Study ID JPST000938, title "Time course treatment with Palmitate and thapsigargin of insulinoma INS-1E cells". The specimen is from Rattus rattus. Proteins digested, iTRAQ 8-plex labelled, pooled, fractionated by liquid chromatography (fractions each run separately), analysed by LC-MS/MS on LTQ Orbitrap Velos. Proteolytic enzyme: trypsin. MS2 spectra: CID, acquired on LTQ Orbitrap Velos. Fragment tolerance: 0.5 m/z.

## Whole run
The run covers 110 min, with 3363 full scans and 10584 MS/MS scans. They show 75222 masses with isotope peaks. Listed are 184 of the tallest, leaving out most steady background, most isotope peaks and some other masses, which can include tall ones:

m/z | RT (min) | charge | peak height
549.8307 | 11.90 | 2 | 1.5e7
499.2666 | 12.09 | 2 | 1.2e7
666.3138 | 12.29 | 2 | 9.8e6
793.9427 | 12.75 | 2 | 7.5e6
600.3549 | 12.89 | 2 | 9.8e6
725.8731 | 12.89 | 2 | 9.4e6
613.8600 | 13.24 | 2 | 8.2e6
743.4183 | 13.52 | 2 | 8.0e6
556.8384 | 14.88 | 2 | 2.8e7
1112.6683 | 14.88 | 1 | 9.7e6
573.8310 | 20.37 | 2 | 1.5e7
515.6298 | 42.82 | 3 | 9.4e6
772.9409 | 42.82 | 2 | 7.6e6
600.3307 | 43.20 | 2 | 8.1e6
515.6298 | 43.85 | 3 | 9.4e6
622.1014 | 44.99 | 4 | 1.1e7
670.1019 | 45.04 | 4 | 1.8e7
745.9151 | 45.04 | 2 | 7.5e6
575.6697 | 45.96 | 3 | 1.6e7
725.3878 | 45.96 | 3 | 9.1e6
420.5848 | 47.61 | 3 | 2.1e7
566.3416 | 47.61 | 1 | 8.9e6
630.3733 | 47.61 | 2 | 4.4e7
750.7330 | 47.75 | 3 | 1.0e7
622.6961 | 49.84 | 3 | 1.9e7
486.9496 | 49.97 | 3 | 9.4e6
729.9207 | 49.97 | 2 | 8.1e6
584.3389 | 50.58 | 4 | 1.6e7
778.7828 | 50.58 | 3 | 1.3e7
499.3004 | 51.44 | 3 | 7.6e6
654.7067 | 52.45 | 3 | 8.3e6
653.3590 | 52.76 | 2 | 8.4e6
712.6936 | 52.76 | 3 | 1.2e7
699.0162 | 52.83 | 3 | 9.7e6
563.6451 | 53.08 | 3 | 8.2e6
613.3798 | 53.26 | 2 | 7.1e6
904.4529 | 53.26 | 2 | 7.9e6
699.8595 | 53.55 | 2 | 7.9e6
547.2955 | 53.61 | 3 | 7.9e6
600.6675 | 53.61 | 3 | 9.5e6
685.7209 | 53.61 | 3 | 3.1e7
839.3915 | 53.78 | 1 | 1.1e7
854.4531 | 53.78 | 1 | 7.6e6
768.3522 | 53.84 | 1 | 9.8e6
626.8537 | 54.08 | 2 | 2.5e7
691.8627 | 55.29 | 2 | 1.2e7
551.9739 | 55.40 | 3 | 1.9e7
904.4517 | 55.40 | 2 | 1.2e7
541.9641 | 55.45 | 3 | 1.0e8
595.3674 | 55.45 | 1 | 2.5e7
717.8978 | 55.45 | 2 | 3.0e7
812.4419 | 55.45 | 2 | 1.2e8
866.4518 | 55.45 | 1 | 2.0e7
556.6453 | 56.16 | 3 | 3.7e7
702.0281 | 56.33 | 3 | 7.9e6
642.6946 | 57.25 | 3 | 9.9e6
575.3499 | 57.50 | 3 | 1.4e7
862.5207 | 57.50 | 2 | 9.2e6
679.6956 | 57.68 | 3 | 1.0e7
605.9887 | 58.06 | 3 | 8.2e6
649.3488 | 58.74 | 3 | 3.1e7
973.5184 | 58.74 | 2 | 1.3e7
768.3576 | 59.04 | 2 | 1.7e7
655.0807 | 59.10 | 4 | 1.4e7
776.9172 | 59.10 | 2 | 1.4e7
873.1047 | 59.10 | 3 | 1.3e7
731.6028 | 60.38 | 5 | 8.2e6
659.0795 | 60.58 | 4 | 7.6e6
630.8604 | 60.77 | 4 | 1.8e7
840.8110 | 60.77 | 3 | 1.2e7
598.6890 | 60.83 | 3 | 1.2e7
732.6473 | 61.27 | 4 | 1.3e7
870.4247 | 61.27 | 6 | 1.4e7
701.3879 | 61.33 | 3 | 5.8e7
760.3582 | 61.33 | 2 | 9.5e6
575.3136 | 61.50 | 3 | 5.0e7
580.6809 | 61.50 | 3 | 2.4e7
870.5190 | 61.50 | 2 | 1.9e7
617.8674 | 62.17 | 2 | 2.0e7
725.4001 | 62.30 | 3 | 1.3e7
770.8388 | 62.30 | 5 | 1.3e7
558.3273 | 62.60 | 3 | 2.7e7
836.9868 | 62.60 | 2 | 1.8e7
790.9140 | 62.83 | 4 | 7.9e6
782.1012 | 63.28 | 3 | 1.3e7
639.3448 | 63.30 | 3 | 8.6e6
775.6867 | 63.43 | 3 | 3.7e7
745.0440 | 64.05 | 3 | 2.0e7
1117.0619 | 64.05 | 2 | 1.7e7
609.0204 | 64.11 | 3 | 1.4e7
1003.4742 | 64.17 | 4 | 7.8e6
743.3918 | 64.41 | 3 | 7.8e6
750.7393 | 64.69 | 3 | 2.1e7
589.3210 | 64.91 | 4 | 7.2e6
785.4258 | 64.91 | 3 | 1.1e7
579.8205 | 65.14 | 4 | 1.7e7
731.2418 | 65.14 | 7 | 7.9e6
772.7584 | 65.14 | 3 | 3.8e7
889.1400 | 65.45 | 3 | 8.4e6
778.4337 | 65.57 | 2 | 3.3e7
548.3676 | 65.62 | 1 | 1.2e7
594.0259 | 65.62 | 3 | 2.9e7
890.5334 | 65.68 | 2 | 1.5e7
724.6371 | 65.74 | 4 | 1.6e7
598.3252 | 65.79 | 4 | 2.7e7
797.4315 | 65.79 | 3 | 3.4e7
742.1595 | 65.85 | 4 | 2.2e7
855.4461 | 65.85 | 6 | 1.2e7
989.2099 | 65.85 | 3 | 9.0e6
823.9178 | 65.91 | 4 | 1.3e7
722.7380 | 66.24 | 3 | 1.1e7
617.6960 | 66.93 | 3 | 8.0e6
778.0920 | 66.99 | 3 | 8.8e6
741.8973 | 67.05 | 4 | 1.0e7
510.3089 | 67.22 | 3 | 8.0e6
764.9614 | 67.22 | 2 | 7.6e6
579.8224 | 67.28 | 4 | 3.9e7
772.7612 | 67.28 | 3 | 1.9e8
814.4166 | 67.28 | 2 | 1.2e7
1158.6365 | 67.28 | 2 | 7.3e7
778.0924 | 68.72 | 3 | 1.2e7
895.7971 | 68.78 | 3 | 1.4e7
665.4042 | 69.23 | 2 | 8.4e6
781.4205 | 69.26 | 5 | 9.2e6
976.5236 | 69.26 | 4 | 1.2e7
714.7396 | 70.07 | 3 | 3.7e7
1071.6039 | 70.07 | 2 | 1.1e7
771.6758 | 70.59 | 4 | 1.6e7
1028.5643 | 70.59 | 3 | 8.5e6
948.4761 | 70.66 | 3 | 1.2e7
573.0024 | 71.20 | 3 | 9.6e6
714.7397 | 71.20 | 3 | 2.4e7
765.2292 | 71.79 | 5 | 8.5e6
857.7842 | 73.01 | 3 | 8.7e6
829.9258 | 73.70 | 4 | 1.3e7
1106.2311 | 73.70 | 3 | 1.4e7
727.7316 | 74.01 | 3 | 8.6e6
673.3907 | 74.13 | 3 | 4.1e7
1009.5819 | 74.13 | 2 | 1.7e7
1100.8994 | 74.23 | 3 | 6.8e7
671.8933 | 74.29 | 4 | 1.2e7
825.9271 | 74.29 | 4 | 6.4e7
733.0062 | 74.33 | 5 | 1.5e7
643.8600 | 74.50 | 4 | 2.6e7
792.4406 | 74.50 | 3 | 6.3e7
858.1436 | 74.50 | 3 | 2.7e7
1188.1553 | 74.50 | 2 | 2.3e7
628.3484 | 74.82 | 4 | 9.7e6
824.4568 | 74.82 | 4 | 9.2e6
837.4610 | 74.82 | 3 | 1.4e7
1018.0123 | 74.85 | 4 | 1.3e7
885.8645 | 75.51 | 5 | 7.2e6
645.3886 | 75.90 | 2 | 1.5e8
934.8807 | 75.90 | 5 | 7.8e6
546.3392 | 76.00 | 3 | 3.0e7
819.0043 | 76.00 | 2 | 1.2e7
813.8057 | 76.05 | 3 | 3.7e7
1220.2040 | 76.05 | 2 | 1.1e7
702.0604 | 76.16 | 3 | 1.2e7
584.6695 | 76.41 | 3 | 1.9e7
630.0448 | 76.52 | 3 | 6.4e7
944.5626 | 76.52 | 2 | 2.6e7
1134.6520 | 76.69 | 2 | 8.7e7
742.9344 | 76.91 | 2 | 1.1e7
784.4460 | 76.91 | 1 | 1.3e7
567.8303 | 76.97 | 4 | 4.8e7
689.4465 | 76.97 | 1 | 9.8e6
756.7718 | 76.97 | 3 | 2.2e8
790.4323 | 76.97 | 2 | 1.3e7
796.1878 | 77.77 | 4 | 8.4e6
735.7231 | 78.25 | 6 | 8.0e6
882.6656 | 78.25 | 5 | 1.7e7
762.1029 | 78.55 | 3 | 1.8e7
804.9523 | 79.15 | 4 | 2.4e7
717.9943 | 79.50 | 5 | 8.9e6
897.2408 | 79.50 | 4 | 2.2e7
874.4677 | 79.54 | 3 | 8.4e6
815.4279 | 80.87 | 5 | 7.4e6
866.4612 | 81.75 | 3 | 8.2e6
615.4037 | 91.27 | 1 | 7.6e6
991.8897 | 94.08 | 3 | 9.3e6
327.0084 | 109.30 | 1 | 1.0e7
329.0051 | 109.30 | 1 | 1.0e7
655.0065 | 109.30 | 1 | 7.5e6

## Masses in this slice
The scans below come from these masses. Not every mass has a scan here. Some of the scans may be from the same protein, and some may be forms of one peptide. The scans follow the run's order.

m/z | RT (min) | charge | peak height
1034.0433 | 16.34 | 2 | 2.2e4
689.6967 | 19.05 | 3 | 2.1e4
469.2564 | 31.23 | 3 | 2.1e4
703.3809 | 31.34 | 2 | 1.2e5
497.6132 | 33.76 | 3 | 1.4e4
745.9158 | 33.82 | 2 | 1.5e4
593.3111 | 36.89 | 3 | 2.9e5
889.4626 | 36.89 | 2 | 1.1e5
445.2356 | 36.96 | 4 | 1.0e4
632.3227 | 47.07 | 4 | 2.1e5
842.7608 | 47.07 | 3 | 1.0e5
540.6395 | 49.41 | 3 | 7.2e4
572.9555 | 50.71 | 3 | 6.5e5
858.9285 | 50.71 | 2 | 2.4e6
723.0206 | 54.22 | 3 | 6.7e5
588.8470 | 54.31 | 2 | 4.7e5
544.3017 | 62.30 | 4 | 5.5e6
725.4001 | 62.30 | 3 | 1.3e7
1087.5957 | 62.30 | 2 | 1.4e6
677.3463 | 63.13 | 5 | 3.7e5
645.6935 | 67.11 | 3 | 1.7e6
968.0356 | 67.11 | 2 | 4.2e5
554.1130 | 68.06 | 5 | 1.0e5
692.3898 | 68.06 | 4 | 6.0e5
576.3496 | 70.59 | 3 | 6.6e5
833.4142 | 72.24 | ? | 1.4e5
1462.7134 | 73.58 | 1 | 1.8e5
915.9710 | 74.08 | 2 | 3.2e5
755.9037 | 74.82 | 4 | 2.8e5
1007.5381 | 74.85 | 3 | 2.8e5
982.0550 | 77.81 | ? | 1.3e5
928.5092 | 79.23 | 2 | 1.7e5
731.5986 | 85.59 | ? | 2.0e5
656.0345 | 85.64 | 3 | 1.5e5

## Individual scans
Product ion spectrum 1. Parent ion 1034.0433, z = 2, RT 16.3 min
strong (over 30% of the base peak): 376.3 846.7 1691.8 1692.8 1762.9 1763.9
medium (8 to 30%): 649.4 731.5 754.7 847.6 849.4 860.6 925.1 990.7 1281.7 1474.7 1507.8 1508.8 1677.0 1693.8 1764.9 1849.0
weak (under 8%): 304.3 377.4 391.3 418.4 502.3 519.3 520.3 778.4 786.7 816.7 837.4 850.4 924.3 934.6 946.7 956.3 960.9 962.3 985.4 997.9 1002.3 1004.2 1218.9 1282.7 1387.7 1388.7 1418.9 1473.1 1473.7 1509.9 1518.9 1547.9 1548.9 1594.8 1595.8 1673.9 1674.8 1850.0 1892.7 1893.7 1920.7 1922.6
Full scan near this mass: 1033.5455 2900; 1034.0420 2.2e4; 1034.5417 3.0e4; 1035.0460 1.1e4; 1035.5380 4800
Annotation: {"304.3": "y2", "391.3": "y3", "520.3": "y4", "649.4": "y5", "778.4": "y6", "849.4": "y7", "1281.7": "y8", "1507.8": "y10", "754.7": "y10++", "1594.8": "y11", "1691.8": "y12", "846.7": "y12++", "376.3": "b1", "1218.9": "b6", "1418.9": "b8", "1547.9": "b9", "1677.0": "b10", "502.3": "y4-H2O", "1673.9": "y12-H2O", "1674.8": "y12-NH3", "377.4": "b1 isotope", "850.4": "y7 isotope", "1282.7": "y8 isotope", "1508.8": "y10 isotope", "1548.9": "b9 isotope", "1692.8": "y12 isotope"}
Best candidate: [iTRAQ8plex]-APSPEK[iTRAQ8plex]AEEESER, 99%
Protein: Asparagine synthetase [glutamine-hydrolyzing] (Asns, P49088, Rattus norvegicus)

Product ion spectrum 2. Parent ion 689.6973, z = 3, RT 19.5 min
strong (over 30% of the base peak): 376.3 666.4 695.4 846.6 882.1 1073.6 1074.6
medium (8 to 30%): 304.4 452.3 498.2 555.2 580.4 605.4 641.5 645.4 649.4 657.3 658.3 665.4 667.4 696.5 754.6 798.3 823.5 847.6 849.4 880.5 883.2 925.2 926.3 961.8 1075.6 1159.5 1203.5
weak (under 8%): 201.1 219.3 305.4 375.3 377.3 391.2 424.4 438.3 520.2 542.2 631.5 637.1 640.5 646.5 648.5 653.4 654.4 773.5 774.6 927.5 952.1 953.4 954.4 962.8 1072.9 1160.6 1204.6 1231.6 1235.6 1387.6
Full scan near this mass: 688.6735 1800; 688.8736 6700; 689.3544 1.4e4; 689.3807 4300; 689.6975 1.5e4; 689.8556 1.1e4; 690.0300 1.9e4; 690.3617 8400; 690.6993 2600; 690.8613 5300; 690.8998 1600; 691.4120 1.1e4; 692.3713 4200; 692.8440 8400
The same neutral mass as scan 1, at another charge, but 3 min later. Shared peaks include scan 1's b1, y2, y3, y4, y5, y7, y10++ and y12++.
Annotation: {"304.4": "y2", "391.2": "y3", "520.2": "y4", "649.4": "y5", "849.4": "y7", "641.5": "y8++", "754.6": "y10++", "798.3": "y11++", "846.6": "y12++", "376.3": "b1", "657.3": "b4", "645.4": "b7++", "882.1": "b11++", "542.2": "b3-H2O", "377.3": "b1 isotope"}
Best candidate: [iTRAQ8plex]-APSPEK[iTRAQ8plex]AEEESER, 99%
Protein: Asparagine synthetase [glutamine-hydrolyzing] (Asns, P49088, Rattus norvegicus)

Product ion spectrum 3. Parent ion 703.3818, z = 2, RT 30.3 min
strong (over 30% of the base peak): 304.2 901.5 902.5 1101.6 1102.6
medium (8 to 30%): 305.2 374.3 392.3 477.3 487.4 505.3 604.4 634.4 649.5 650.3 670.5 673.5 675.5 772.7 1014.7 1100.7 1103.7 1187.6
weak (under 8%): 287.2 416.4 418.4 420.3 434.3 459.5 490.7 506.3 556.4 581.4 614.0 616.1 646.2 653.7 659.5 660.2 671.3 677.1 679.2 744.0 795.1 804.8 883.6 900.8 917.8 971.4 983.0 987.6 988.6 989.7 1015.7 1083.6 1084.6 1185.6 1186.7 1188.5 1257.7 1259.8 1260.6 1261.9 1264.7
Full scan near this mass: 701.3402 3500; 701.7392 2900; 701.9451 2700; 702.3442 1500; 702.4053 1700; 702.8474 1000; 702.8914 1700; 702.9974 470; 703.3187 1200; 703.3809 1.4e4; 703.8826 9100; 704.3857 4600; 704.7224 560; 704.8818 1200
Annotation: {"304.2": "y2", "506.3": "y4", "634.4": "y5", "901.5": "y8", "1014.7": "y9", "392.3": "b1", "505.3": "b2", "673.5": "b4", "772.7": "b5", "900.8": "b6", "987.6": "b7", "1102.6": "b8", "287.2": "y2-NH3", "487.4": "b2-H2O", "883.6": "b6-NH3", "477.3": "a2", "902.5": "y8 isotope", "1015.7": "y9 isotope", "1103.7": "b8 isotope"}
Best candidate: [iTRAQ8plex]-SLPAVQSDER, 99%
Protein: DNA primase large subunit (Prim2, O89044, Rattus norvegicus)

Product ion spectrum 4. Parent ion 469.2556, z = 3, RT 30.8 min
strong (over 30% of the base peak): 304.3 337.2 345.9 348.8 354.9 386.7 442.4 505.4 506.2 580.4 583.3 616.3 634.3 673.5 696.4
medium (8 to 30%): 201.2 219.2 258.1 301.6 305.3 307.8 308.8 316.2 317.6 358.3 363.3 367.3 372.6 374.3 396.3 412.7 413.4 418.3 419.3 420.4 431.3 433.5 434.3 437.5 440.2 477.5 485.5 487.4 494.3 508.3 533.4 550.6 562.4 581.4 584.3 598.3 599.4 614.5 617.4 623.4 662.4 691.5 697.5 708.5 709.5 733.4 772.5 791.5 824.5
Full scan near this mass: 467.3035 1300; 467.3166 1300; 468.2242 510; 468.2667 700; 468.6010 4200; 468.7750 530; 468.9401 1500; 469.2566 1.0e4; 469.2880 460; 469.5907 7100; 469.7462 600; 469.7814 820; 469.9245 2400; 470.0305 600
The same neutral mass as scan 3, at another charge. Shared peaks include scan 3's b2, b4, b5, y2, y4 and y5.
Annotation: {"304.3": "y2", "419.3": "y3", "506.2": "y4", "634.3": "y5", "317.6": "y5++", "733.4": "y6", "367.3": "y6++", "505.4": "b2", "673.5": "b4", "772.5": "b5", "386.7": "b5++", "494.3": "b7++", "616.3": "b9++", "487.4": "b2-H2O"}
Best candidate: [iTRAQ8plex]-SLPAVQSDER, 99%
Protein: DNA primase large subunit (Prim2, O89044, Rattus norvegicus)

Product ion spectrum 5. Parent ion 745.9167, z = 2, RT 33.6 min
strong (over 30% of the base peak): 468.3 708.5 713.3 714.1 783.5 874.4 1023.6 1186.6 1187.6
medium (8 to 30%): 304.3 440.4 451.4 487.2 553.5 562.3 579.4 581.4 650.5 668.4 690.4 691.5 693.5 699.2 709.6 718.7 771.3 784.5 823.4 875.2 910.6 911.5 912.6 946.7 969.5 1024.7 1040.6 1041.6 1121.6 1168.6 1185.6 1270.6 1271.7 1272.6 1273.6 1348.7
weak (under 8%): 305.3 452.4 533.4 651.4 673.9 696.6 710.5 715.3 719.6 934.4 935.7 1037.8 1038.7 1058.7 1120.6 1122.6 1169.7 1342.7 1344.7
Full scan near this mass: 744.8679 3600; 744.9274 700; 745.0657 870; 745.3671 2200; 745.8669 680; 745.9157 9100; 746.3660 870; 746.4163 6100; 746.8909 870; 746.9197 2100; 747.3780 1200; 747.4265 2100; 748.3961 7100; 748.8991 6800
Annotation: {"451.4": "y1", "579.4": "y2", "708.5": "y3", "823.4": "y4", "910.6": "y5", "1023.6": "y6", "468.3": "b1", "581.4": "b2", "668.4": "b3", "783.5": "b4", "912.6": "b5", "1040.6": "b6", "562.3": "y2-NH3", "690.4": "y3-H2O", "650.5": "b3-H2O", "440.4": "a1", "553.5": "a2", "452.4": "y1 isotope", "709.6": "y3 isotope", "784.5": "b4 isotope", "911.5": "y5 isotope", "1024.7": "y6 isotope", "1041.6": "b6 isotope"}
Best candidate: [iTRAQ8plex]-YLSDEQK[iTRAQ8plex], 99%
Protein: Eukaryotic translation initiation factor 4 gamma 1 (Eif4g1, D3ZU13, Rattus norvegicus)

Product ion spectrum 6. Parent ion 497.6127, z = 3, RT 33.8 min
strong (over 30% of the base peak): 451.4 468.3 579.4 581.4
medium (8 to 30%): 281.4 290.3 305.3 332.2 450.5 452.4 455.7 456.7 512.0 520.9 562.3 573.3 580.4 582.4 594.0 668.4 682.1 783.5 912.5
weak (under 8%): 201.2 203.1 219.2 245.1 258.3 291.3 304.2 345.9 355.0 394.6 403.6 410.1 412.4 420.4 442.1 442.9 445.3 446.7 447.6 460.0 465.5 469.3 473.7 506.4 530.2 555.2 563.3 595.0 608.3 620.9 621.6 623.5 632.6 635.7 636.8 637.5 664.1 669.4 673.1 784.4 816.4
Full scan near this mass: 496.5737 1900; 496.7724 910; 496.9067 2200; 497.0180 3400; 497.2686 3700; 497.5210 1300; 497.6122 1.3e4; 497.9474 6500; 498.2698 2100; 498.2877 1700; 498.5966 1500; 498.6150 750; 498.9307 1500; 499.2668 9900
Same neutral mass as scan 5, in a different charge state and at about the same time. Shared peaks include scan 5's b1, b2, b3, b4, b5, y1 and y2.
Annotation: {"451.4": "y1", "579.4": "y2", "290.3": "y2++", "412.4": "y4++", "455.7": "y5++", "468.3": "b1", "581.4": "b2", "668.4": "b3", "783.5": "b4", "912.5": "b5", "456.7": "b5++", "520.9": "b6++", "562.3": "y2-NH3", "452.4": "y1 isotope", "469.3": "b1 isotope", "563.3": "y2-NH3 isotope", "580.4": "y2 isotope", "582.4": "b2 isotope", "669.4": "b3 isotope", "784.4": "b4 isotope"}
Best candidate: [iTRAQ8plex]-YLSDEQK[iTRAQ8plex], 99%
Protein: Eukaryotic translation initiation factor 4 gamma 1 (Eif4g1, D3ZU13, Rattus norvegicus)

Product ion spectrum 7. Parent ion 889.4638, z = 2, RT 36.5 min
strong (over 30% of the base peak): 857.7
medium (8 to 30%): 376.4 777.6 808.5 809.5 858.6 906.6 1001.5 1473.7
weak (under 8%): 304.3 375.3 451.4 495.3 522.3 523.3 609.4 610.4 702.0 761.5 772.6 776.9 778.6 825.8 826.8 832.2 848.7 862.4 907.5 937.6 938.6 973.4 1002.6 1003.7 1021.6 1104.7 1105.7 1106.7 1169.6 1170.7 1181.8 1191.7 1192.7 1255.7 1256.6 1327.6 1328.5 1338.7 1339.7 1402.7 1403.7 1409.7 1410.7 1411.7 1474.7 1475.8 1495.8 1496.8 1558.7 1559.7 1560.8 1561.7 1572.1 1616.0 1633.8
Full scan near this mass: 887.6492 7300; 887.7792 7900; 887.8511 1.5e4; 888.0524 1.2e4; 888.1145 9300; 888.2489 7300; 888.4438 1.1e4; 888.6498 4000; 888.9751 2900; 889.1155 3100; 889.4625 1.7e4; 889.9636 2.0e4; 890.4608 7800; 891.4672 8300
Annotation: {"451.4": "y1", "522.3": "y2", "609.4": "y3", "777.6": "y5", "906.6": "y6", "1021.6": "y7", "1255.7": "y9", "1402.7": "y10", "702.0": "y10++", "376.4": "b1", "523.3": "b2", "610.4": "b3", "1001.5": "b6", "1169.6": "b8", "1256.6": "b9", "1327.6": "b10", "495.3": "a2", "778.6": "y5 isotope", "907.5": "y6 isotope", "1002.6": "b6 isotope", "1170.7": "b8 isotope", "1328.5": "b10 isotope", "1403.7": "y10 isotope"}
Best candidate: [iTRAQ8plex]-AFSM[Oxidation]DEPASAK[iTRAQ8plex], 99%
Protein: G-protein coupled receptor family C group 5 member C (Gprc5c, Q3KRC4, Rattus norvegicus)

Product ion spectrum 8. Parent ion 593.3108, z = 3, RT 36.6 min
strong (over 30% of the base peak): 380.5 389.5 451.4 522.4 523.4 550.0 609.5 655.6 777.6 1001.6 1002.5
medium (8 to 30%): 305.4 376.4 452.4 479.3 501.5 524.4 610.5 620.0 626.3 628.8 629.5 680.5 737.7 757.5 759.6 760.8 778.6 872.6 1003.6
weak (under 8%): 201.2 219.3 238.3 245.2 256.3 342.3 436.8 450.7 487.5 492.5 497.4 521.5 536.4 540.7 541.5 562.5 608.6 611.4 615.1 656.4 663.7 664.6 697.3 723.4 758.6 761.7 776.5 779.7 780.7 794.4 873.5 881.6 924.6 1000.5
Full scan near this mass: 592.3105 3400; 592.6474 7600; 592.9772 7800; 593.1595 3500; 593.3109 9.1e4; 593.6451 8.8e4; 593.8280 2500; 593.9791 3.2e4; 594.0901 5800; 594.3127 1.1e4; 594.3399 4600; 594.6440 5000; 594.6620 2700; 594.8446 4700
The same neutral mass as scan 7, in a different charge state and at about the same time. Recurring here: scan 7's b1, b6, y1, y2, y3 and y5.
Annotation: {"451.4": "y1", "522.4": "y2", "609.5": "y3", "305.4": "y3++", "680.5": "y4", "777.6": "y5", "389.5": "y5++", "376.4": "b1", "757.5": "b4", "872.6": "b5", "436.8": "b5++", "1001.6": "b6", "501.5": "b6++", "550.0": "b7++", "664.6": "b10++", "759.6": "y5-H2O", "380.5": "y5-H2O++", "655.6": "b10-H2O++", "628.8": "b9++ or y9++", "452.4": "y1 isotope", "758.6": "b4 isotope", "778.6": "y5 isotope", "873.5": "b5 isotope", "1002.5": "b6 isotope"}
Best candidate: [iTRAQ8plex]-AFSM[Oxidation]DEPASAK[iTRAQ8plex], 99%
Protein: G-protein coupled receptor family C group 5 member C (Gprc5c, Q3KRC4, Rattus norvegicus)

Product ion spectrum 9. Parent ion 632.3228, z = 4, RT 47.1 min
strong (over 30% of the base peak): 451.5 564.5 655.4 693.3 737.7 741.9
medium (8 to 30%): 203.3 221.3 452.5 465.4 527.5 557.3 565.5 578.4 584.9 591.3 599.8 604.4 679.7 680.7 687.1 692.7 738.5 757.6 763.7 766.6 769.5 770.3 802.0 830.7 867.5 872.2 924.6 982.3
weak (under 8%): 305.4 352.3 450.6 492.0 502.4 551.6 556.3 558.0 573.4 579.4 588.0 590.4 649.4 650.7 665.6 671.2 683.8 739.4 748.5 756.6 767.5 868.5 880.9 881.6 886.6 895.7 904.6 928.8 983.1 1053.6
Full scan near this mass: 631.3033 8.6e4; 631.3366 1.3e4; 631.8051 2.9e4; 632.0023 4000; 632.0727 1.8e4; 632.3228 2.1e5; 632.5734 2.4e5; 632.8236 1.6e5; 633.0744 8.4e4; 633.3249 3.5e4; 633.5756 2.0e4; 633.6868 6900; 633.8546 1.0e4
Annotation: {"451.5": "y1", "564.5": "y2", "766.6": "y4", "737.7": "y7++", "802.0": "y8++", "830.7": "y9++", "352.3": "b3", "465.4": "b4", "578.4": "b5", "867.5": "b7", "1053.6": "b9", "527.5": "b9++", "584.9": "b10++", "982.3": "b14++", "655.4": "b14+++", "748.5": "y4-H2O", "872.2": "b12-H2O++", "924.6": "b8 or b13++", "452.5": "y1 isotope", "565.5": "y2 isotope", "579.4": "b5 isotope", "767.5": "y4 isotope", "868.5": "b7 isotope"}
Best candidate: DHVLLC[Carbamidomethyl]EGEDC[Carbamidomethyl]K[iTRAQ8plex]SDLK[iTRAQ8plex], 99%
Protein: Jupiter microtubule associated homolog 2 (Jpt2, Q5BK20, Rattus norvegicus)

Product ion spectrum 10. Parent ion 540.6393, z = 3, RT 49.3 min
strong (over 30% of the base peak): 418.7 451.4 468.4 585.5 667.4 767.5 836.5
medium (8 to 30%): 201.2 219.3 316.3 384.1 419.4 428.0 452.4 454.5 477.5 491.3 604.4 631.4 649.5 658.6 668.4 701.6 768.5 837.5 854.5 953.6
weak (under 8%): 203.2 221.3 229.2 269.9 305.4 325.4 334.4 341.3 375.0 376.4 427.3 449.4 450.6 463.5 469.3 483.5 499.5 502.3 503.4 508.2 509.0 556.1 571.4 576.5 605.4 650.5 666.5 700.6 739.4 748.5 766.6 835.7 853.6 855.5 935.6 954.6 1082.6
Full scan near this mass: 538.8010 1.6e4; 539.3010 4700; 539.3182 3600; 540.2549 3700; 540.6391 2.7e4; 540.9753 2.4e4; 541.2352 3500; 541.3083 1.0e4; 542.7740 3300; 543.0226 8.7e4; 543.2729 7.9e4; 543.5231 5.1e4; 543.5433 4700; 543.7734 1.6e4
Annotation: {"451.4": "y1", "269.9": "y2++", "667.4": "y3", "334.4": "y3++", "766.6": "y4", "853.6": "y5", "427.3": "y5++", "509.0": "y6++", "376.4": "b1", "491.3": "b2", "604.4": "b3", "767.5": "b4", "854.5": "b5", "428.0": "b5++", "953.6": "b6", "477.5": "b6++", "1082.6": "b7", "585.5": "b8++", "649.5": "y3-H2O", "748.5": "y4-H2O", "418.7": "b5-H2O++", "935.6": "b6-H2O", "468.4": "b6-H2O++", "384.1": "y4++ or b4++", "836.5": "b5-H2O or y5-NH3", "452.4": "y1 isotope", "605.4": "b3 isotope", "668.4": "y3 isotope", "768.5": "b4 isotope", "855.5": "b5 isotope", "954.6": "b6 isotope"}
Best candidate: [iTRAQ8plex]-ADLYSVESK[iTRAQ8plex], 99%
Protein: Omega-amidase NIT2 (Nit2, Q497B0, Rattus norvegicus)

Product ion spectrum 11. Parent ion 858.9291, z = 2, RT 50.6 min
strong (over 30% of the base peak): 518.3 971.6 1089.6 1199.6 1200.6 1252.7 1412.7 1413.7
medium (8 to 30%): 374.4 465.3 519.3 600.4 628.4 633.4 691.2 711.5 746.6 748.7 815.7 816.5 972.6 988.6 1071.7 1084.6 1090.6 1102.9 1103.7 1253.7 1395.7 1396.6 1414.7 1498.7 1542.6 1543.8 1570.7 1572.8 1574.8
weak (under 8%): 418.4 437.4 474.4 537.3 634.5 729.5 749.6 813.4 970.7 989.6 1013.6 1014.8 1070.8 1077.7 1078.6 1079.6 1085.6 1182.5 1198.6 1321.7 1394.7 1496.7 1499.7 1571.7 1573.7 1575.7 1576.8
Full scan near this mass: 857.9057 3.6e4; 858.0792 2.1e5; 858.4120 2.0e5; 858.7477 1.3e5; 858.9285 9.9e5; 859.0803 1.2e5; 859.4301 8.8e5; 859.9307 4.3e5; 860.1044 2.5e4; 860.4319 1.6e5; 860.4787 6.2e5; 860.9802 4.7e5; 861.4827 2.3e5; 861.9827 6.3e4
Annotation: {"518.3": "y4", "633.4": "y5", "746.6": "y6", "988.6": "y8", "1089.6": "y9", "1252.7": "y10", "465.3": "b1", "628.4": "b2", "971.6": "b5", "1084.6": "b6", "1199.6": "b7", "970.7": "y8-H2O", "1071.7": "y9-H2O", "711.5": "b3-H2O", "1182.5": "b7-NH3", "437.4": "a1", "600.4": "a2", "519.3": "y4 isotope", "634.5": "y5 isotope", "972.6": "b5 isotope", "989.6": "y8 isotope", "1085.6": "b6 isotope", "1090.6": "y9 isotope", "1200.6": "b7 isotope", "1253.7": "y10 isotope"}
Best candidate: [iTRAQ8plex]-C[Carbamidomethyl]YTQNIDTLER, 99%
Protein: NAD-dependent protein deacetylase sirtuin-2 (Sirt2, Q5RJQ4, Rattus norvegicus)

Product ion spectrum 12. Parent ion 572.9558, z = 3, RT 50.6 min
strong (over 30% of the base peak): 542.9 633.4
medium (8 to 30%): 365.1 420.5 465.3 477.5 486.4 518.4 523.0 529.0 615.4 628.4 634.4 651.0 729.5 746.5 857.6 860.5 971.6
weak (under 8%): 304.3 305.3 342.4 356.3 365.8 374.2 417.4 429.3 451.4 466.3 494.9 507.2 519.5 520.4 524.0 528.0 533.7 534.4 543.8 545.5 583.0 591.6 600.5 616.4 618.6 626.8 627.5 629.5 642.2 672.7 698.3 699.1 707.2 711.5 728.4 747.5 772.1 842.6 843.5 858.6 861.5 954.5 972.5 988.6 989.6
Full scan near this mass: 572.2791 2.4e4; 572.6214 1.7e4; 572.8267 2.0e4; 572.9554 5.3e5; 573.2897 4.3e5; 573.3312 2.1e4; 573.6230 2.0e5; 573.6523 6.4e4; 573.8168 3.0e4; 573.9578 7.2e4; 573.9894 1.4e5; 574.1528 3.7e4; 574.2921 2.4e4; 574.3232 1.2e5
The same neutral mass as scan 11, at another charge and at about the same time. Shared peaks include scan 11's b1, b2, b5, y4, y5, y6 and y8.
Annotation: {"304.3": "y2", "417.4": "y3", "518.4": "y4", "633.4": "y5", "746.5": "y6", "860.5": "y7", "988.6": "y8", "494.9": "y8++", "545.5": "y9++", "465.3": "b1", "628.4": "b2", "729.5": "b3", "857.6": "b4", "971.6": "b5", "542.9": "b6++", "651.0": "b8++", "615.4": "y5-H2O", "842.6": "y7-H2O", "711.5": "b3-H2O", "954.5": "b5-NH3", "477.5": "b5-H2O++", "466.3": "b1 isotope", "519.5": "y4 isotope", "629.5": "b2 isotope", "634.4": "y5 isotope", "747.5": "y6 isotope", "858.6": "b4 isotope", "861.5": "y7 isotope", "972.5": "b5 isotope", "989.6": "y8 isotope"}
Best candidate: [iTRAQ8plex]-C[Carbamidomethyl]YTQNIDTLER, 99%
Protein: NAD-dependent protein deacetylase sirtuin-2 (Sirt2, Q5RJQ4, Rattus norvegicus)

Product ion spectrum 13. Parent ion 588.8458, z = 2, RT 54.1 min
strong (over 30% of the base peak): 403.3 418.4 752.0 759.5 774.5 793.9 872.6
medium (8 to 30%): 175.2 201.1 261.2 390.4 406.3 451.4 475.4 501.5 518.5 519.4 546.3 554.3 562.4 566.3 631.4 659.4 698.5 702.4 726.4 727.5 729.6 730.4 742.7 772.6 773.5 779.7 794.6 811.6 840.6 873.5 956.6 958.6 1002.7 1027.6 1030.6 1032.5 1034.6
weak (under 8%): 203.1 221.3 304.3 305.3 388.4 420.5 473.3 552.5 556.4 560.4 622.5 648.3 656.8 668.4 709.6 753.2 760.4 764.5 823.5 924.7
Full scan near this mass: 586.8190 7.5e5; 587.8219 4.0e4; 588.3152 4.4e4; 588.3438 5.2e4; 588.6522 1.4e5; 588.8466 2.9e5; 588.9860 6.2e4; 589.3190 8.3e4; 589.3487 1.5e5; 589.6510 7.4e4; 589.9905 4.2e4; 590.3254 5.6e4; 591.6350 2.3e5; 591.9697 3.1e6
Annotation: {"175.2": "y1", "304.3": "y2", "403.3": "y3", "631.4": "y5", "702.4": "y6", "759.5": "y7", "418.4": "b1", "475.4": "b2", "546.3": "b3", "659.4": "b4", "774.5": "b5", "1002.7": "b7", "390.4": "a1", "760.4": "y7 isotope"}
Best candidate: [iTRAQ8plex]-LGAIDVER, 99%
Protein: Copper-transporting ATPase 1 (Atp7a, P70705, Rattus norvegicus)

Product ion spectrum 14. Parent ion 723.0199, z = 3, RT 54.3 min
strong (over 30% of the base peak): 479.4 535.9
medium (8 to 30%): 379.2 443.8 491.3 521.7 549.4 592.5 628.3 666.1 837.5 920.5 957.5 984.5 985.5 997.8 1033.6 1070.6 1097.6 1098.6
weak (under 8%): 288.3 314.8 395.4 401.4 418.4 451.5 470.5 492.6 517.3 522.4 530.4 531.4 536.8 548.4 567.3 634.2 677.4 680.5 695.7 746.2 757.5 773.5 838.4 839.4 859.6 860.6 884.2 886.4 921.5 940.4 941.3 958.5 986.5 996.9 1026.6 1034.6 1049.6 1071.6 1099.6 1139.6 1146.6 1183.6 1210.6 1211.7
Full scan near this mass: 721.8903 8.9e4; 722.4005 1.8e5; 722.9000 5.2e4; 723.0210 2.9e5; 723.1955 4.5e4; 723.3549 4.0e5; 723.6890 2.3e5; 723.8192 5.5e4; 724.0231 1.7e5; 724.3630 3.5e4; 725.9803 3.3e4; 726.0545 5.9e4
Annotation: {"288.3": "y2", "401.4": "y3", "530.4": "y4", "677.4": "y5", "837.5": "y6", "984.5": "y7", "1097.6": "y8", "549.4": "y8++", "1210.6": "y9", "491.3": "b2", "628.3": "b3", "314.8": "b3++", "757.5": "b4", "379.2": "b4++", "886.4": "b5", "443.8": "b5++", "957.5": "b6", "479.4": "b6++", "1070.6": "b7", "535.9": "b7++", "592.5": "b8++", "666.1": "b9++", "838.4": "y6 isotope", "958.5": "b6 isotope", "985.5": "y7 isotope", "1071.6": "b7 isotope", "1098.6": "y8 isotope", "1211.7": "y9 isotope"}
Best candidate: [iTRAQ8plex]-GEHEEAILM[Oxidation]C[Carbamidomethyl]M[Oxidation]EIIR, 99%
Protein: General transcription factor IIIC subunit 3 (Gtf3c3, D4A7Q9, Rattus norvegicus)

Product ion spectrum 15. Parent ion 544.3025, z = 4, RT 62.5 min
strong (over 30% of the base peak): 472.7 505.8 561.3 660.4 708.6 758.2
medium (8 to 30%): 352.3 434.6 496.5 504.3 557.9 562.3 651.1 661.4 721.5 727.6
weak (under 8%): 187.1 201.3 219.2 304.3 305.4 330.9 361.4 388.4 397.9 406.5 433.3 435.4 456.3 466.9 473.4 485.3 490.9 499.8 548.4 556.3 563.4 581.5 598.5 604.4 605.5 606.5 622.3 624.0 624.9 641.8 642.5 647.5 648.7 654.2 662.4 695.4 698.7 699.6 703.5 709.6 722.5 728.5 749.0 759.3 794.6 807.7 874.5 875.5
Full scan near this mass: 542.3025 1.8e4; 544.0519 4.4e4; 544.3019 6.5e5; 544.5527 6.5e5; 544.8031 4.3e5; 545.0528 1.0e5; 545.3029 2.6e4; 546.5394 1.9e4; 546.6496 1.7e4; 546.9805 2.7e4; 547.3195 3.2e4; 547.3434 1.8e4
Annotation: {"304.3": "y2", "433.3": "y3", "504.3": "y4", "561.3": "y5", "660.4": "y6", "874.5": "y8", "727.6": "y10++", "622.3": "b3", "721.5": "b4", "651.1": "b6++", "708.6": "b7++", "758.2": "b8++", "807.7": "b9++", "703.5": "b4-H2O", "562.3": "y5 isotope", "661.4": "y6 isotope", "722.5": "b4 isotope", "875.5": "y8 isotope"}
Best candidate: [iTRAQ8plex]-TESVFK[iTRAQ8plex]DVVGAEER, 99%
Protein: NADH:ubiquinone oxidoreductase subunit V3 (Ndufv3, G3V644, Rattus norvegicus)

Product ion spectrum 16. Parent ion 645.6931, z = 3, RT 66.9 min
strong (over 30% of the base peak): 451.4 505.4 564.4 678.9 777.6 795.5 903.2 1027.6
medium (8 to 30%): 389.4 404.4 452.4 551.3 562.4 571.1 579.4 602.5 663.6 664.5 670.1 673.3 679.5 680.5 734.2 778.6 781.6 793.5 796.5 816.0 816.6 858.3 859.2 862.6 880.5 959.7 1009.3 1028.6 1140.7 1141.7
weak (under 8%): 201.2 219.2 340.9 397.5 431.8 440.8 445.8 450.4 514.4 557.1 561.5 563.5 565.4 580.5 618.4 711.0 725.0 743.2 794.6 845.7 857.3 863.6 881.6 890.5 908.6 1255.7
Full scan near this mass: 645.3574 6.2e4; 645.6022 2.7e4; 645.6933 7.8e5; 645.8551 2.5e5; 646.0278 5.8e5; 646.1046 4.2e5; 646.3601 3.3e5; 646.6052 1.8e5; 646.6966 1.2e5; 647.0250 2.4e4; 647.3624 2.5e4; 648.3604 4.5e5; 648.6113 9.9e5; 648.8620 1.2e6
Annotation: {"451.4": "y1", "579.4": "y2", "680.5": "y3", "340.9": "y3++", "795.5": "y4", "908.6": "y5", "404.4": "b1", "551.3": "b2", "793.5": "b4", "880.5": "b5", "440.8": "b5++", "1027.6": "b6", "514.4": "b6++", "1140.7": "b7", "571.1": "b7++", "1255.7": "b8", "678.9": "b9++", "743.2": "b10++", "561.5": "y2-H2O", "777.6": "y4-H2O", "445.8": "y5-H2O++", "862.6": "b5-H2O", "431.8": "b5-H2O++", "505.4": "b6-H2O++", "670.1": "b9-H2O++", "734.2": "b10-H2O++", "452.4": "y1 isotope", "580.5": "y2 isotope", "778.6": "y4-H2O isotope", "794.6": "b4 isotope", "796.5": "y4 isotope", "863.6": "b5-H2O isotope", "881.6": "b5 isotope", "1028.6": "b6 isotope", "1141.7": "b7 isotope"}
Best candidate: [iTRAQ8plex]-VM[Oxidation]LESFIDTQK[iTRAQ8plex], 99%
Protein: DNA replication licensing factor MCM2 (Mcm2, D3ZP96, Rattus norvegicus)

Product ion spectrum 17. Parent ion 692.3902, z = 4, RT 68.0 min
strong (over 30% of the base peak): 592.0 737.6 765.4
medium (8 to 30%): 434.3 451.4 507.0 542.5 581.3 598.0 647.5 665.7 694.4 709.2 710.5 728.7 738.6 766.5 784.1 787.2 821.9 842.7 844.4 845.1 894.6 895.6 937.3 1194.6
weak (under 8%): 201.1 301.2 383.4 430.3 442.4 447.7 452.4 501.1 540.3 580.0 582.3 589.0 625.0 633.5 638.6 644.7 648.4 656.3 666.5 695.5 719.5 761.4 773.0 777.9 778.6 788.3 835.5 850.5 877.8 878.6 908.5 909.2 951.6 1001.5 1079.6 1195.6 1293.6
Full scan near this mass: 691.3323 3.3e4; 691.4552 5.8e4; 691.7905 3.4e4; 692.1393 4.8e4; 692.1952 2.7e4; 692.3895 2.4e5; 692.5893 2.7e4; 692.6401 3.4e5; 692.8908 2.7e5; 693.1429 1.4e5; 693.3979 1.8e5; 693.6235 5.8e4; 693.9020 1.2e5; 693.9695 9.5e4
Annotation: {"451.4": "y1", "442.4": "y2++", "507.0": "y3++", "542.5": "y4++", "592.0": "y5++", "665.7": "y6++", "709.2": "y7++", "737.6": "y8++", "787.2": "y9++", "844.4": "y10++", "908.5": "y11++", "937.3": "y12++", "1001.5": "y13++", "581.3": "b2", "694.4": "b3", "765.4": "b4", "894.6": "b5", "951.6": "b6", "1079.6": "b7", "1194.6": "b8", "598.0": "b8++", "1293.6": "b9", "647.5": "b9++", "719.5": "b11++", "842.7": "b13++", "728.7": "y8-H2O++", "710.5": "b11-H2O++", "784.1": "b12-H2O++", "434.3": "b1 or y1-NH3", "452.4": "y1 isotope", "582.3": "b2 isotope", "695.5": "b3 isotope", "766.5": "b4 isotope", "895.6": "b5 isotope", "1195.6": "b8 isotope"}
Best candidate: [iTRAQ8plex]-EFLAEGQDVGSFVAEK[iTRAQ8plex]K[iTRAQ8plex], 99%
Protein: Eukaryotic translation initiation factor 4 gamma 1 (Eif4g1, D3ZU13, Rattus norvegicus)

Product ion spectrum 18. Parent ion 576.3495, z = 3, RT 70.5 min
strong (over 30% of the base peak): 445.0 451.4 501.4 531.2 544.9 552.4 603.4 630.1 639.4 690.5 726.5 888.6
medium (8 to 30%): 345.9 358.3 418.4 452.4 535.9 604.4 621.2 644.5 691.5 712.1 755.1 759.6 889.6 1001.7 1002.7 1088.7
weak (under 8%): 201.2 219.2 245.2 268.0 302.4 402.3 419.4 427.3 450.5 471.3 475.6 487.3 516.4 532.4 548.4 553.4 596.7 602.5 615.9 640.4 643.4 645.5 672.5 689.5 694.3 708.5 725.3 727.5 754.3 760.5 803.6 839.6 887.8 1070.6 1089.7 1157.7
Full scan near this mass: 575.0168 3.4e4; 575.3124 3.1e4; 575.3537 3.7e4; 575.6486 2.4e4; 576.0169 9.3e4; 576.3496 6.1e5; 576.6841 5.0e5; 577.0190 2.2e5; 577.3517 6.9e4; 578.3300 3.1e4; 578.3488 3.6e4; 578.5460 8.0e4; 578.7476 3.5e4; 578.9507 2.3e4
Annotation: {"451.4": "y1", "552.4": "y2", "726.5": "y4", "839.6": "y5", "418.4": "b1", "644.5": "b3", "759.6": "b4", "888.6": "b5", "445.0": "b5++", "1001.7": "b6", "501.4": "b6++", "1088.7": "b7", "544.9": "b7++", "708.5": "y4-H2O", "535.9": "b7-H2O++", "1157.7": "b8-H2O", "630.1": "b9-H2O++", "639.4": "y3 or b9++", "419.4": "b1 isotope", "452.4": "y1 isotope", "553.4": "y2 isotope", "645.5": "b3 isotope", "727.5": "y4 isotope", "760.5": "b4 isotope", "889.6": "b5 isotope", "1002.7": "b6 isotope", "1089.7": "b7 isotope"}
Best candidate: [iTRAQ8plex]-ILLDELSSTK[iTRAQ8plex], 99%
Protein: Protein prenyltransferase alpha subunit repeat containing 1 (Ptar1, D3ZWG9, Rattus norvegicus)

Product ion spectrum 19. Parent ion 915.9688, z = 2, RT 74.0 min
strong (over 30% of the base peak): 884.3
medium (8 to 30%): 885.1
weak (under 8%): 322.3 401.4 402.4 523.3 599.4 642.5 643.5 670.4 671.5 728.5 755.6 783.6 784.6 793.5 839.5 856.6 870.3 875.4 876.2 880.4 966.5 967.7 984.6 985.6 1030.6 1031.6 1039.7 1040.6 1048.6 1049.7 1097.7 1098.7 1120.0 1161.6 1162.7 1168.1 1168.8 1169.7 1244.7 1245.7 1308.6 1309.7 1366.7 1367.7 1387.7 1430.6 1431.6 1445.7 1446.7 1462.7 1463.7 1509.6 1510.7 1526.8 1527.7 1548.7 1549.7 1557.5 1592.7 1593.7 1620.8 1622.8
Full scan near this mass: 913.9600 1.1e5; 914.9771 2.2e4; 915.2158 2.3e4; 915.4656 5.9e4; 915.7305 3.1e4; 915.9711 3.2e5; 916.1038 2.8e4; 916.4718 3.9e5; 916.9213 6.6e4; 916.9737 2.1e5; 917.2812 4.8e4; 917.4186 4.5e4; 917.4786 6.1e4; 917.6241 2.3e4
Annotation: {"401.4": "y3", "1048.6": "y8", "1161.6": "y9", "1308.6": "y10", "523.3": "b1", "670.4": "b2", "783.6": "b3", "1039.7": "b5", "1168.8": "b6", "1526.8": "b9-NH3", "642.5": "a2", "402.4": "y3 isotope", "671.5": "b2 isotope", "784.6": "b3 isotope", "1040.6": "b5 isotope", "1049.7": "y8 isotope", "1162.7": "y9 isotope", "1169.7": "b6 isotope", "1309.7": "y10 isotope", "1527.7": "b9-NH3 isotope"}
Best candidate: [iTRAQ8plex]-W[Dioxidation]FIQQEM[Oxidation]DLLR, 40% / anything else, 60%
Protein: DNA primase large subunit (Prim2, O89044, Rattus norvegicus), if the peptide is right

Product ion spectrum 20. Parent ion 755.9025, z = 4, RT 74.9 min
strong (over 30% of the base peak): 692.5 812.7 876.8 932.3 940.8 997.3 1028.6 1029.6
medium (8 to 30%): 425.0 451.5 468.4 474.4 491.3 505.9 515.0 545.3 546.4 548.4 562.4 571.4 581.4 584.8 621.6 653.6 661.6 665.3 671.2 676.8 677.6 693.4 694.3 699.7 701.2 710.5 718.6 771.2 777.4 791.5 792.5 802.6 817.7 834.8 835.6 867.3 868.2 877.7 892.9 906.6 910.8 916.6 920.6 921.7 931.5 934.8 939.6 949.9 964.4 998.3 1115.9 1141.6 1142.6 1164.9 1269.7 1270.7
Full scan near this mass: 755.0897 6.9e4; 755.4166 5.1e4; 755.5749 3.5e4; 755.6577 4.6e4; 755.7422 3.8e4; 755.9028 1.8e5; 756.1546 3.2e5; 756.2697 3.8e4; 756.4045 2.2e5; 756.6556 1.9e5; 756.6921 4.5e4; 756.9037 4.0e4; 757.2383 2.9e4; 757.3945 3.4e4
Annotation: {"474.4": "y4", "545.3": "y5", "692.5": "y6", "791.5": "y7", "920.6": "y8", "812.7": "y12++", "876.8": "y13++", "940.8": "y14++", "997.3": "y15++", "468.4": "b1", "581.4": "b2", "710.5": "b3", "1028.6": "b6", "1141.6": "b7", "1269.7": "b8", "1115.9": "b14++", "546.4": "y5 isotope", "693.4": "y6 isotope", "792.5": "y7 isotope", "921.7": "y8 isotope", "1029.6": "b6 isotope", "1142.6": "b7 isotope", "1270.7": "b8 isotope"}
Best candidate: [iTRAQ8plex]-YLEC[Carbamidomethyl]SALQQDGVK[iTRAQ8plex]EVFAEAVR, 99%
Protein: Rho-related GTP-binding protein RhoG (Rhog, Q32PX6, Rattus norvegicus)

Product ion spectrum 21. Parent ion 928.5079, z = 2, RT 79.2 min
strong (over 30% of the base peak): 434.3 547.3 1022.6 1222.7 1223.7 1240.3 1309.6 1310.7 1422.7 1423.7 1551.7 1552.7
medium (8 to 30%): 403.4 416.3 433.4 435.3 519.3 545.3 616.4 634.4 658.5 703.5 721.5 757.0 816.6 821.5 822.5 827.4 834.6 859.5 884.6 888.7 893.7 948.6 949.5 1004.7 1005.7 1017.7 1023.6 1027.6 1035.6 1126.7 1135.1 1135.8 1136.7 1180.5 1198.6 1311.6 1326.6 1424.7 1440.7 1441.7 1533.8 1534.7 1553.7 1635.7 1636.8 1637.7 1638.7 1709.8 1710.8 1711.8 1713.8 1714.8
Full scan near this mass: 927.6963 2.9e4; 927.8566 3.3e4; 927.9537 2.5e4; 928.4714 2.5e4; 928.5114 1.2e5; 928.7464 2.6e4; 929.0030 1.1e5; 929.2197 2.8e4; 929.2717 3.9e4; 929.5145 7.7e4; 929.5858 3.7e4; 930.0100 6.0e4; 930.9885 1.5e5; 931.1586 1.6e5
Annotation: {"416.3": "y3", "545.3": "y4", "658.5": "y5", "821.5": "y6", "1022.6": "y8", "1135.8": "y9", "1222.7": "y10", "1309.6": "y11", "1422.7": "y12", "434.3": "b1", "547.3": "b2", "634.4": "b3", "721.5": "b4", "834.6": "b5", "948.6": "b6", "1035.6": "b7", "1198.6": "b8", "1440.7": "b10", "616.4": "b3-H2O", "703.5": "b4-H2O", "816.6": "b5-H2O", "519.3": "a2", "435.3": "b1 isotope", "822.5": "y6 isotope", "949.5": "b6 isotope", "1023.6": "y8 isotope", "1223.7": "y10 isotope", "1310.7": "y11 isotope", "1423.7": "y12 isotope", "1441.7": "b10 isotope"}
Best candidate: [iTRAQ8plex]-ELSSLNSYLEQLR, 99%
Protein: Tripartite motif-containing protein 72 (Trim72, A0JPQ4, Rattus norvegicus)

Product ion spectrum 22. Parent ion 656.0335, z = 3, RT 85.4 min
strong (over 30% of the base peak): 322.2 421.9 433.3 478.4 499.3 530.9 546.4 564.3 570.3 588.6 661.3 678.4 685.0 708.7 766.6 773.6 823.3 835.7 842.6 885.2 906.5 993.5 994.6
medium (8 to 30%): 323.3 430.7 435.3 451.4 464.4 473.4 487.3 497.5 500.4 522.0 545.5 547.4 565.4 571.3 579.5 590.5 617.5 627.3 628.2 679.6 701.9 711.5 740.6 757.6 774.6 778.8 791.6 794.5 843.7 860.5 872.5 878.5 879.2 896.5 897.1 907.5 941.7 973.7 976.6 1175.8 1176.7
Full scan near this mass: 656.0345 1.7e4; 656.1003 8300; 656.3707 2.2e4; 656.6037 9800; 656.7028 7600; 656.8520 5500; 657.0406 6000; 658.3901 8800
Annotation: {"322.2": "y2", "435.3": "y3", "564.3": "y4", "678.4": "y5", "791.6": "y6", "906.5": "y7", "993.5": "y8", "497.5": "y8++", "661.3": "y11++", "433.3": "b1", "546.4": "b2", "773.6": "b4", "860.5": "b5", "973.7": "b6", "530.9": "b7++", "1175.8": "b8", "588.6": "b8++", "766.6": "b11++", "823.3": "b12++", "896.5": "b13++", "976.6": "y8-NH3", "842.6": "b5-H2O", "522.0": "b7-H2O++", "579.5": "b8-H2O++", "757.6": "b11-H2O++", "617.5": "a3", "701.9": "b10++ or y12-H2O++", "565.4": "y4 isotope", "679.6": "y5 isotope", "774.6": "b4 isotope", "843.7": "b5-H2O isotope", "907.5": "y7 isotope", "994.6": "y8 isotope", "1176.7": "b8 isotope"}
Best candidate: [iTRAQ8plex]-QIVQSISDLNEIFR, 99%
Protein: Syntaxin 16 (Stx16, D3Z9R7, Rattus norvegicus)

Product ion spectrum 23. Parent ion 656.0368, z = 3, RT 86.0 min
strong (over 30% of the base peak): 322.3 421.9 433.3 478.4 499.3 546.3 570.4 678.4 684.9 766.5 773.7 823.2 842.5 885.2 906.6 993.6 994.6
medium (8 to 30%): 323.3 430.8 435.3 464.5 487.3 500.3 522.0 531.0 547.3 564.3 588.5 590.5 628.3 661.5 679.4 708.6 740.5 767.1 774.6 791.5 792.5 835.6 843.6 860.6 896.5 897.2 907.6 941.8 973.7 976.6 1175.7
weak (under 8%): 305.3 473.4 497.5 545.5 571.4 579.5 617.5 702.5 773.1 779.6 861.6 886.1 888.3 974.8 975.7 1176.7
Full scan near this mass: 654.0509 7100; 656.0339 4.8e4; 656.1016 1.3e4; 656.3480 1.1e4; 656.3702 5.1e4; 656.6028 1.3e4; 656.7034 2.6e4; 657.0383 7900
Same precursor as scan 22. The peaks in common include that scan's y3, y4, y5, y6, y7, y8, y8++ and y11++.
Annotation: {"322.3": "y2", "435.3": "y3", "564.3": "y4", "678.4": "y5", "791.5": "y6", "906.6": "y7", "993.6": "y8", "497.5": "y8++", "661.5": "y11++", "433.3": "b1", "546.3": "b2", "773.7": "b4", "860.6": "b5", "973.7": "b6", "487.3": "b6++", "531.0": "b7++", "766.5": "b11++", "823.2": "b12++", "896.5": "b13++", "305.3": "y2-NH3", "842.5": "b5-H2O", "522.0": "b7-H2O++", "579.5": "b8-H2O++", "617.5": "a3", "588.5": "b8++ or y10-H2O++", "1175.7": "b8 or y10-H2O", "679.4": "y5 isotope", "774.6": "b4 isotope", "792.5": "y6 isotope", "861.6": "b5 isotope", "907.6": "y7 isotope", "974.8": "b6 isotope", "994.6": "y8 isotope"}
Best candidate: [iTRAQ8plex]-QIVQSISDLNEIFR, 99%
Protein: Syntaxin 16 (Stx16, D3Z9R7, Rattus norvegicus)

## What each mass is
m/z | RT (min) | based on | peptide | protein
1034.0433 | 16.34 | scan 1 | [iTRAQ8plex]-APSPEK[iTRAQ8plex]AEEESER | Asns
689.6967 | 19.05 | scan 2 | [iTRAQ8plex]-APSPEK[iTRAQ8plex]AEEESER | Asns
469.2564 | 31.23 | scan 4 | [iTRAQ8plex]-SLPAVQSDER | Prim2
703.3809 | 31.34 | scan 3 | [iTRAQ8plex]-SLPAVQSDER | Prim2
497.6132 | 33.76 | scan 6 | [iTRAQ8plex]-YLSDEQK[iTRAQ8plex] | Eif4g1
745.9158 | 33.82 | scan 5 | [iTRAQ8plex]-YLSDEQK[iTRAQ8plex] | Eif4g1
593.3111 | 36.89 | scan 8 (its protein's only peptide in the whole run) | [iTRAQ8plex]-AFSM[Oxidation]DEPASAK[iTRAQ8plex] | Gprc5c (rests on one peptide)
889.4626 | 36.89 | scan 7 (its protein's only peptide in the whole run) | [iTRAQ8plex]-AFSM[Oxidation]DEPASAK[iTRAQ8plex] | Gprc5c (rests on one peptide)
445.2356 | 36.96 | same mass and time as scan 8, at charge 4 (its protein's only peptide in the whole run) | [iTRAQ8plex]-AFSM[Oxidation]DEPASAK[iTRAQ8plex] | Gprc5c (rests on one peptide)
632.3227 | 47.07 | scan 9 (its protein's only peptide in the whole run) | DHVLLC[Carbamidomethyl]EGEDC[Carbamidomethyl]K[iTRAQ8plex]SDLK[iTRAQ8plex] | Jpt2 (rests on one peptide)
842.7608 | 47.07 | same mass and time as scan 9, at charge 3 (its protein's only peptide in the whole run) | DHVLLC[Carbamidomethyl]EGEDC[Carbamidomethyl]K[iTRAQ8plex]SDLK[iTRAQ8plex] | Jpt2 (rests on one peptide)
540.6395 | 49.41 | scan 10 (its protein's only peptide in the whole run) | [iTRAQ8plex]-ADLYSVESK[iTRAQ8plex] | Nit2 (rests on one peptide)
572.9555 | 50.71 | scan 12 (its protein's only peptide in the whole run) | [iTRAQ8plex]-C[Carbamidomethyl]YTQNIDTLER | Sirt2 (rests on one peptide)
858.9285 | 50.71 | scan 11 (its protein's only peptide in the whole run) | [iTRAQ8plex]-C[Carbamidomethyl]YTQNIDTLER | Sirt2 (rests on one peptide)
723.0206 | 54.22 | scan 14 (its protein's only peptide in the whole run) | [iTRAQ8plex]-GEHEEAILM[Oxidation]C[Carbamidomethyl]M[Oxidation]EIIR | Gtf3c3 (rests on one peptide)
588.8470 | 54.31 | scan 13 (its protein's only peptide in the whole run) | [iTRAQ8plex]-LGAIDVER | Atp7a (rests on one peptide)
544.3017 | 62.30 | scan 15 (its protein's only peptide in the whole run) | [iTRAQ8plex]-TESVFK[iTRAQ8plex]DVVGAEER | Ndufv3 (rests on one peptide)
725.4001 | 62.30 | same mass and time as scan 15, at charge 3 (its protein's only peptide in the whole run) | [iTRAQ8plex]-TESVFK[iTRAQ8plex]DVVGAEER | Ndufv3 (rests on one peptide)
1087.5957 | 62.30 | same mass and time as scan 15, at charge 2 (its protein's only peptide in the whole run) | [iTRAQ8plex]-TESVFK[iTRAQ8plex]DVVGAEER | Ndufv3 (rests on one peptide)
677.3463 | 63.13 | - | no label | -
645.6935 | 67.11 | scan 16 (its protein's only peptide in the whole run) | [iTRAQ8plex]-VM[Oxidation]LESFIDTQK[iTRAQ8plex] | Mcm2 (rests on one peptide)
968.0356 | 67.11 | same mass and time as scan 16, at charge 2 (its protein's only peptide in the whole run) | [iTRAQ8plex]-VM[Oxidation]LESFIDTQK[iTRAQ8plex] | Mcm2 (rests on one peptide)
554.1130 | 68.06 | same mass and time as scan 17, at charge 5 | [iTRAQ8plex]-EFLAEGQDVGSFVAEK[iTRAQ8plex]K[iTRAQ8plex] | Eif4g1
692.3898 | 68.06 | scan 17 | [iTRAQ8plex]-EFLAEGQDVGSFVAEK[iTRAQ8plex]K[iTRAQ8plex] | Eif4g1
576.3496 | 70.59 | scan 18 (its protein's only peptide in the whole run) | [iTRAQ8plex]-ILLDELSSTK[iTRAQ8plex] | Ptar1 (rests on one peptide)
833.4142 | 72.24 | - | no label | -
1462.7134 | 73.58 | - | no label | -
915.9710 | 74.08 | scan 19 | [iTRAQ8plex]-W[Dioxidation]FIQQEM[Oxidation]DLLR (only a guess) | Prim2, if the peptide is right
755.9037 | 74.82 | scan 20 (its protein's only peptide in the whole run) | [iTRAQ8plex]-YLEC[Carbamidomethyl]SALQQDGVK[iTRAQ8plex]EVFAEAVR | Rhog (rests on one peptide)
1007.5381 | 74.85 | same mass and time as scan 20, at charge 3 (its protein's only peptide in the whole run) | [iTRAQ8plex]-YLEC[Carbamidomethyl]SALQQDGVK[iTRAQ8plex]EVFAEAVR | Rhog (rests on one peptide)
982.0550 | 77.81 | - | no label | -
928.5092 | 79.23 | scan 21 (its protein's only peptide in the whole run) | [iTRAQ8plex]-ELSSLNSYLEQLR | Trim72 (rests on one peptide)
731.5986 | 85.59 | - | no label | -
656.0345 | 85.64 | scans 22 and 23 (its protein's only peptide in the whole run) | [iTRAQ8plex]-QIVQSISDLNEIFR | Stx16 (rests on one peptide)

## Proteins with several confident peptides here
- Scans 5, 6 and 17: 2 peptides of Eukaryotic translation initiation factor 4 gamma 1 (Eif4g1, D3ZU13, Rattus norvegicus). These scans cover residues 1404-1420 and 1513-1519 of its 1599 residues.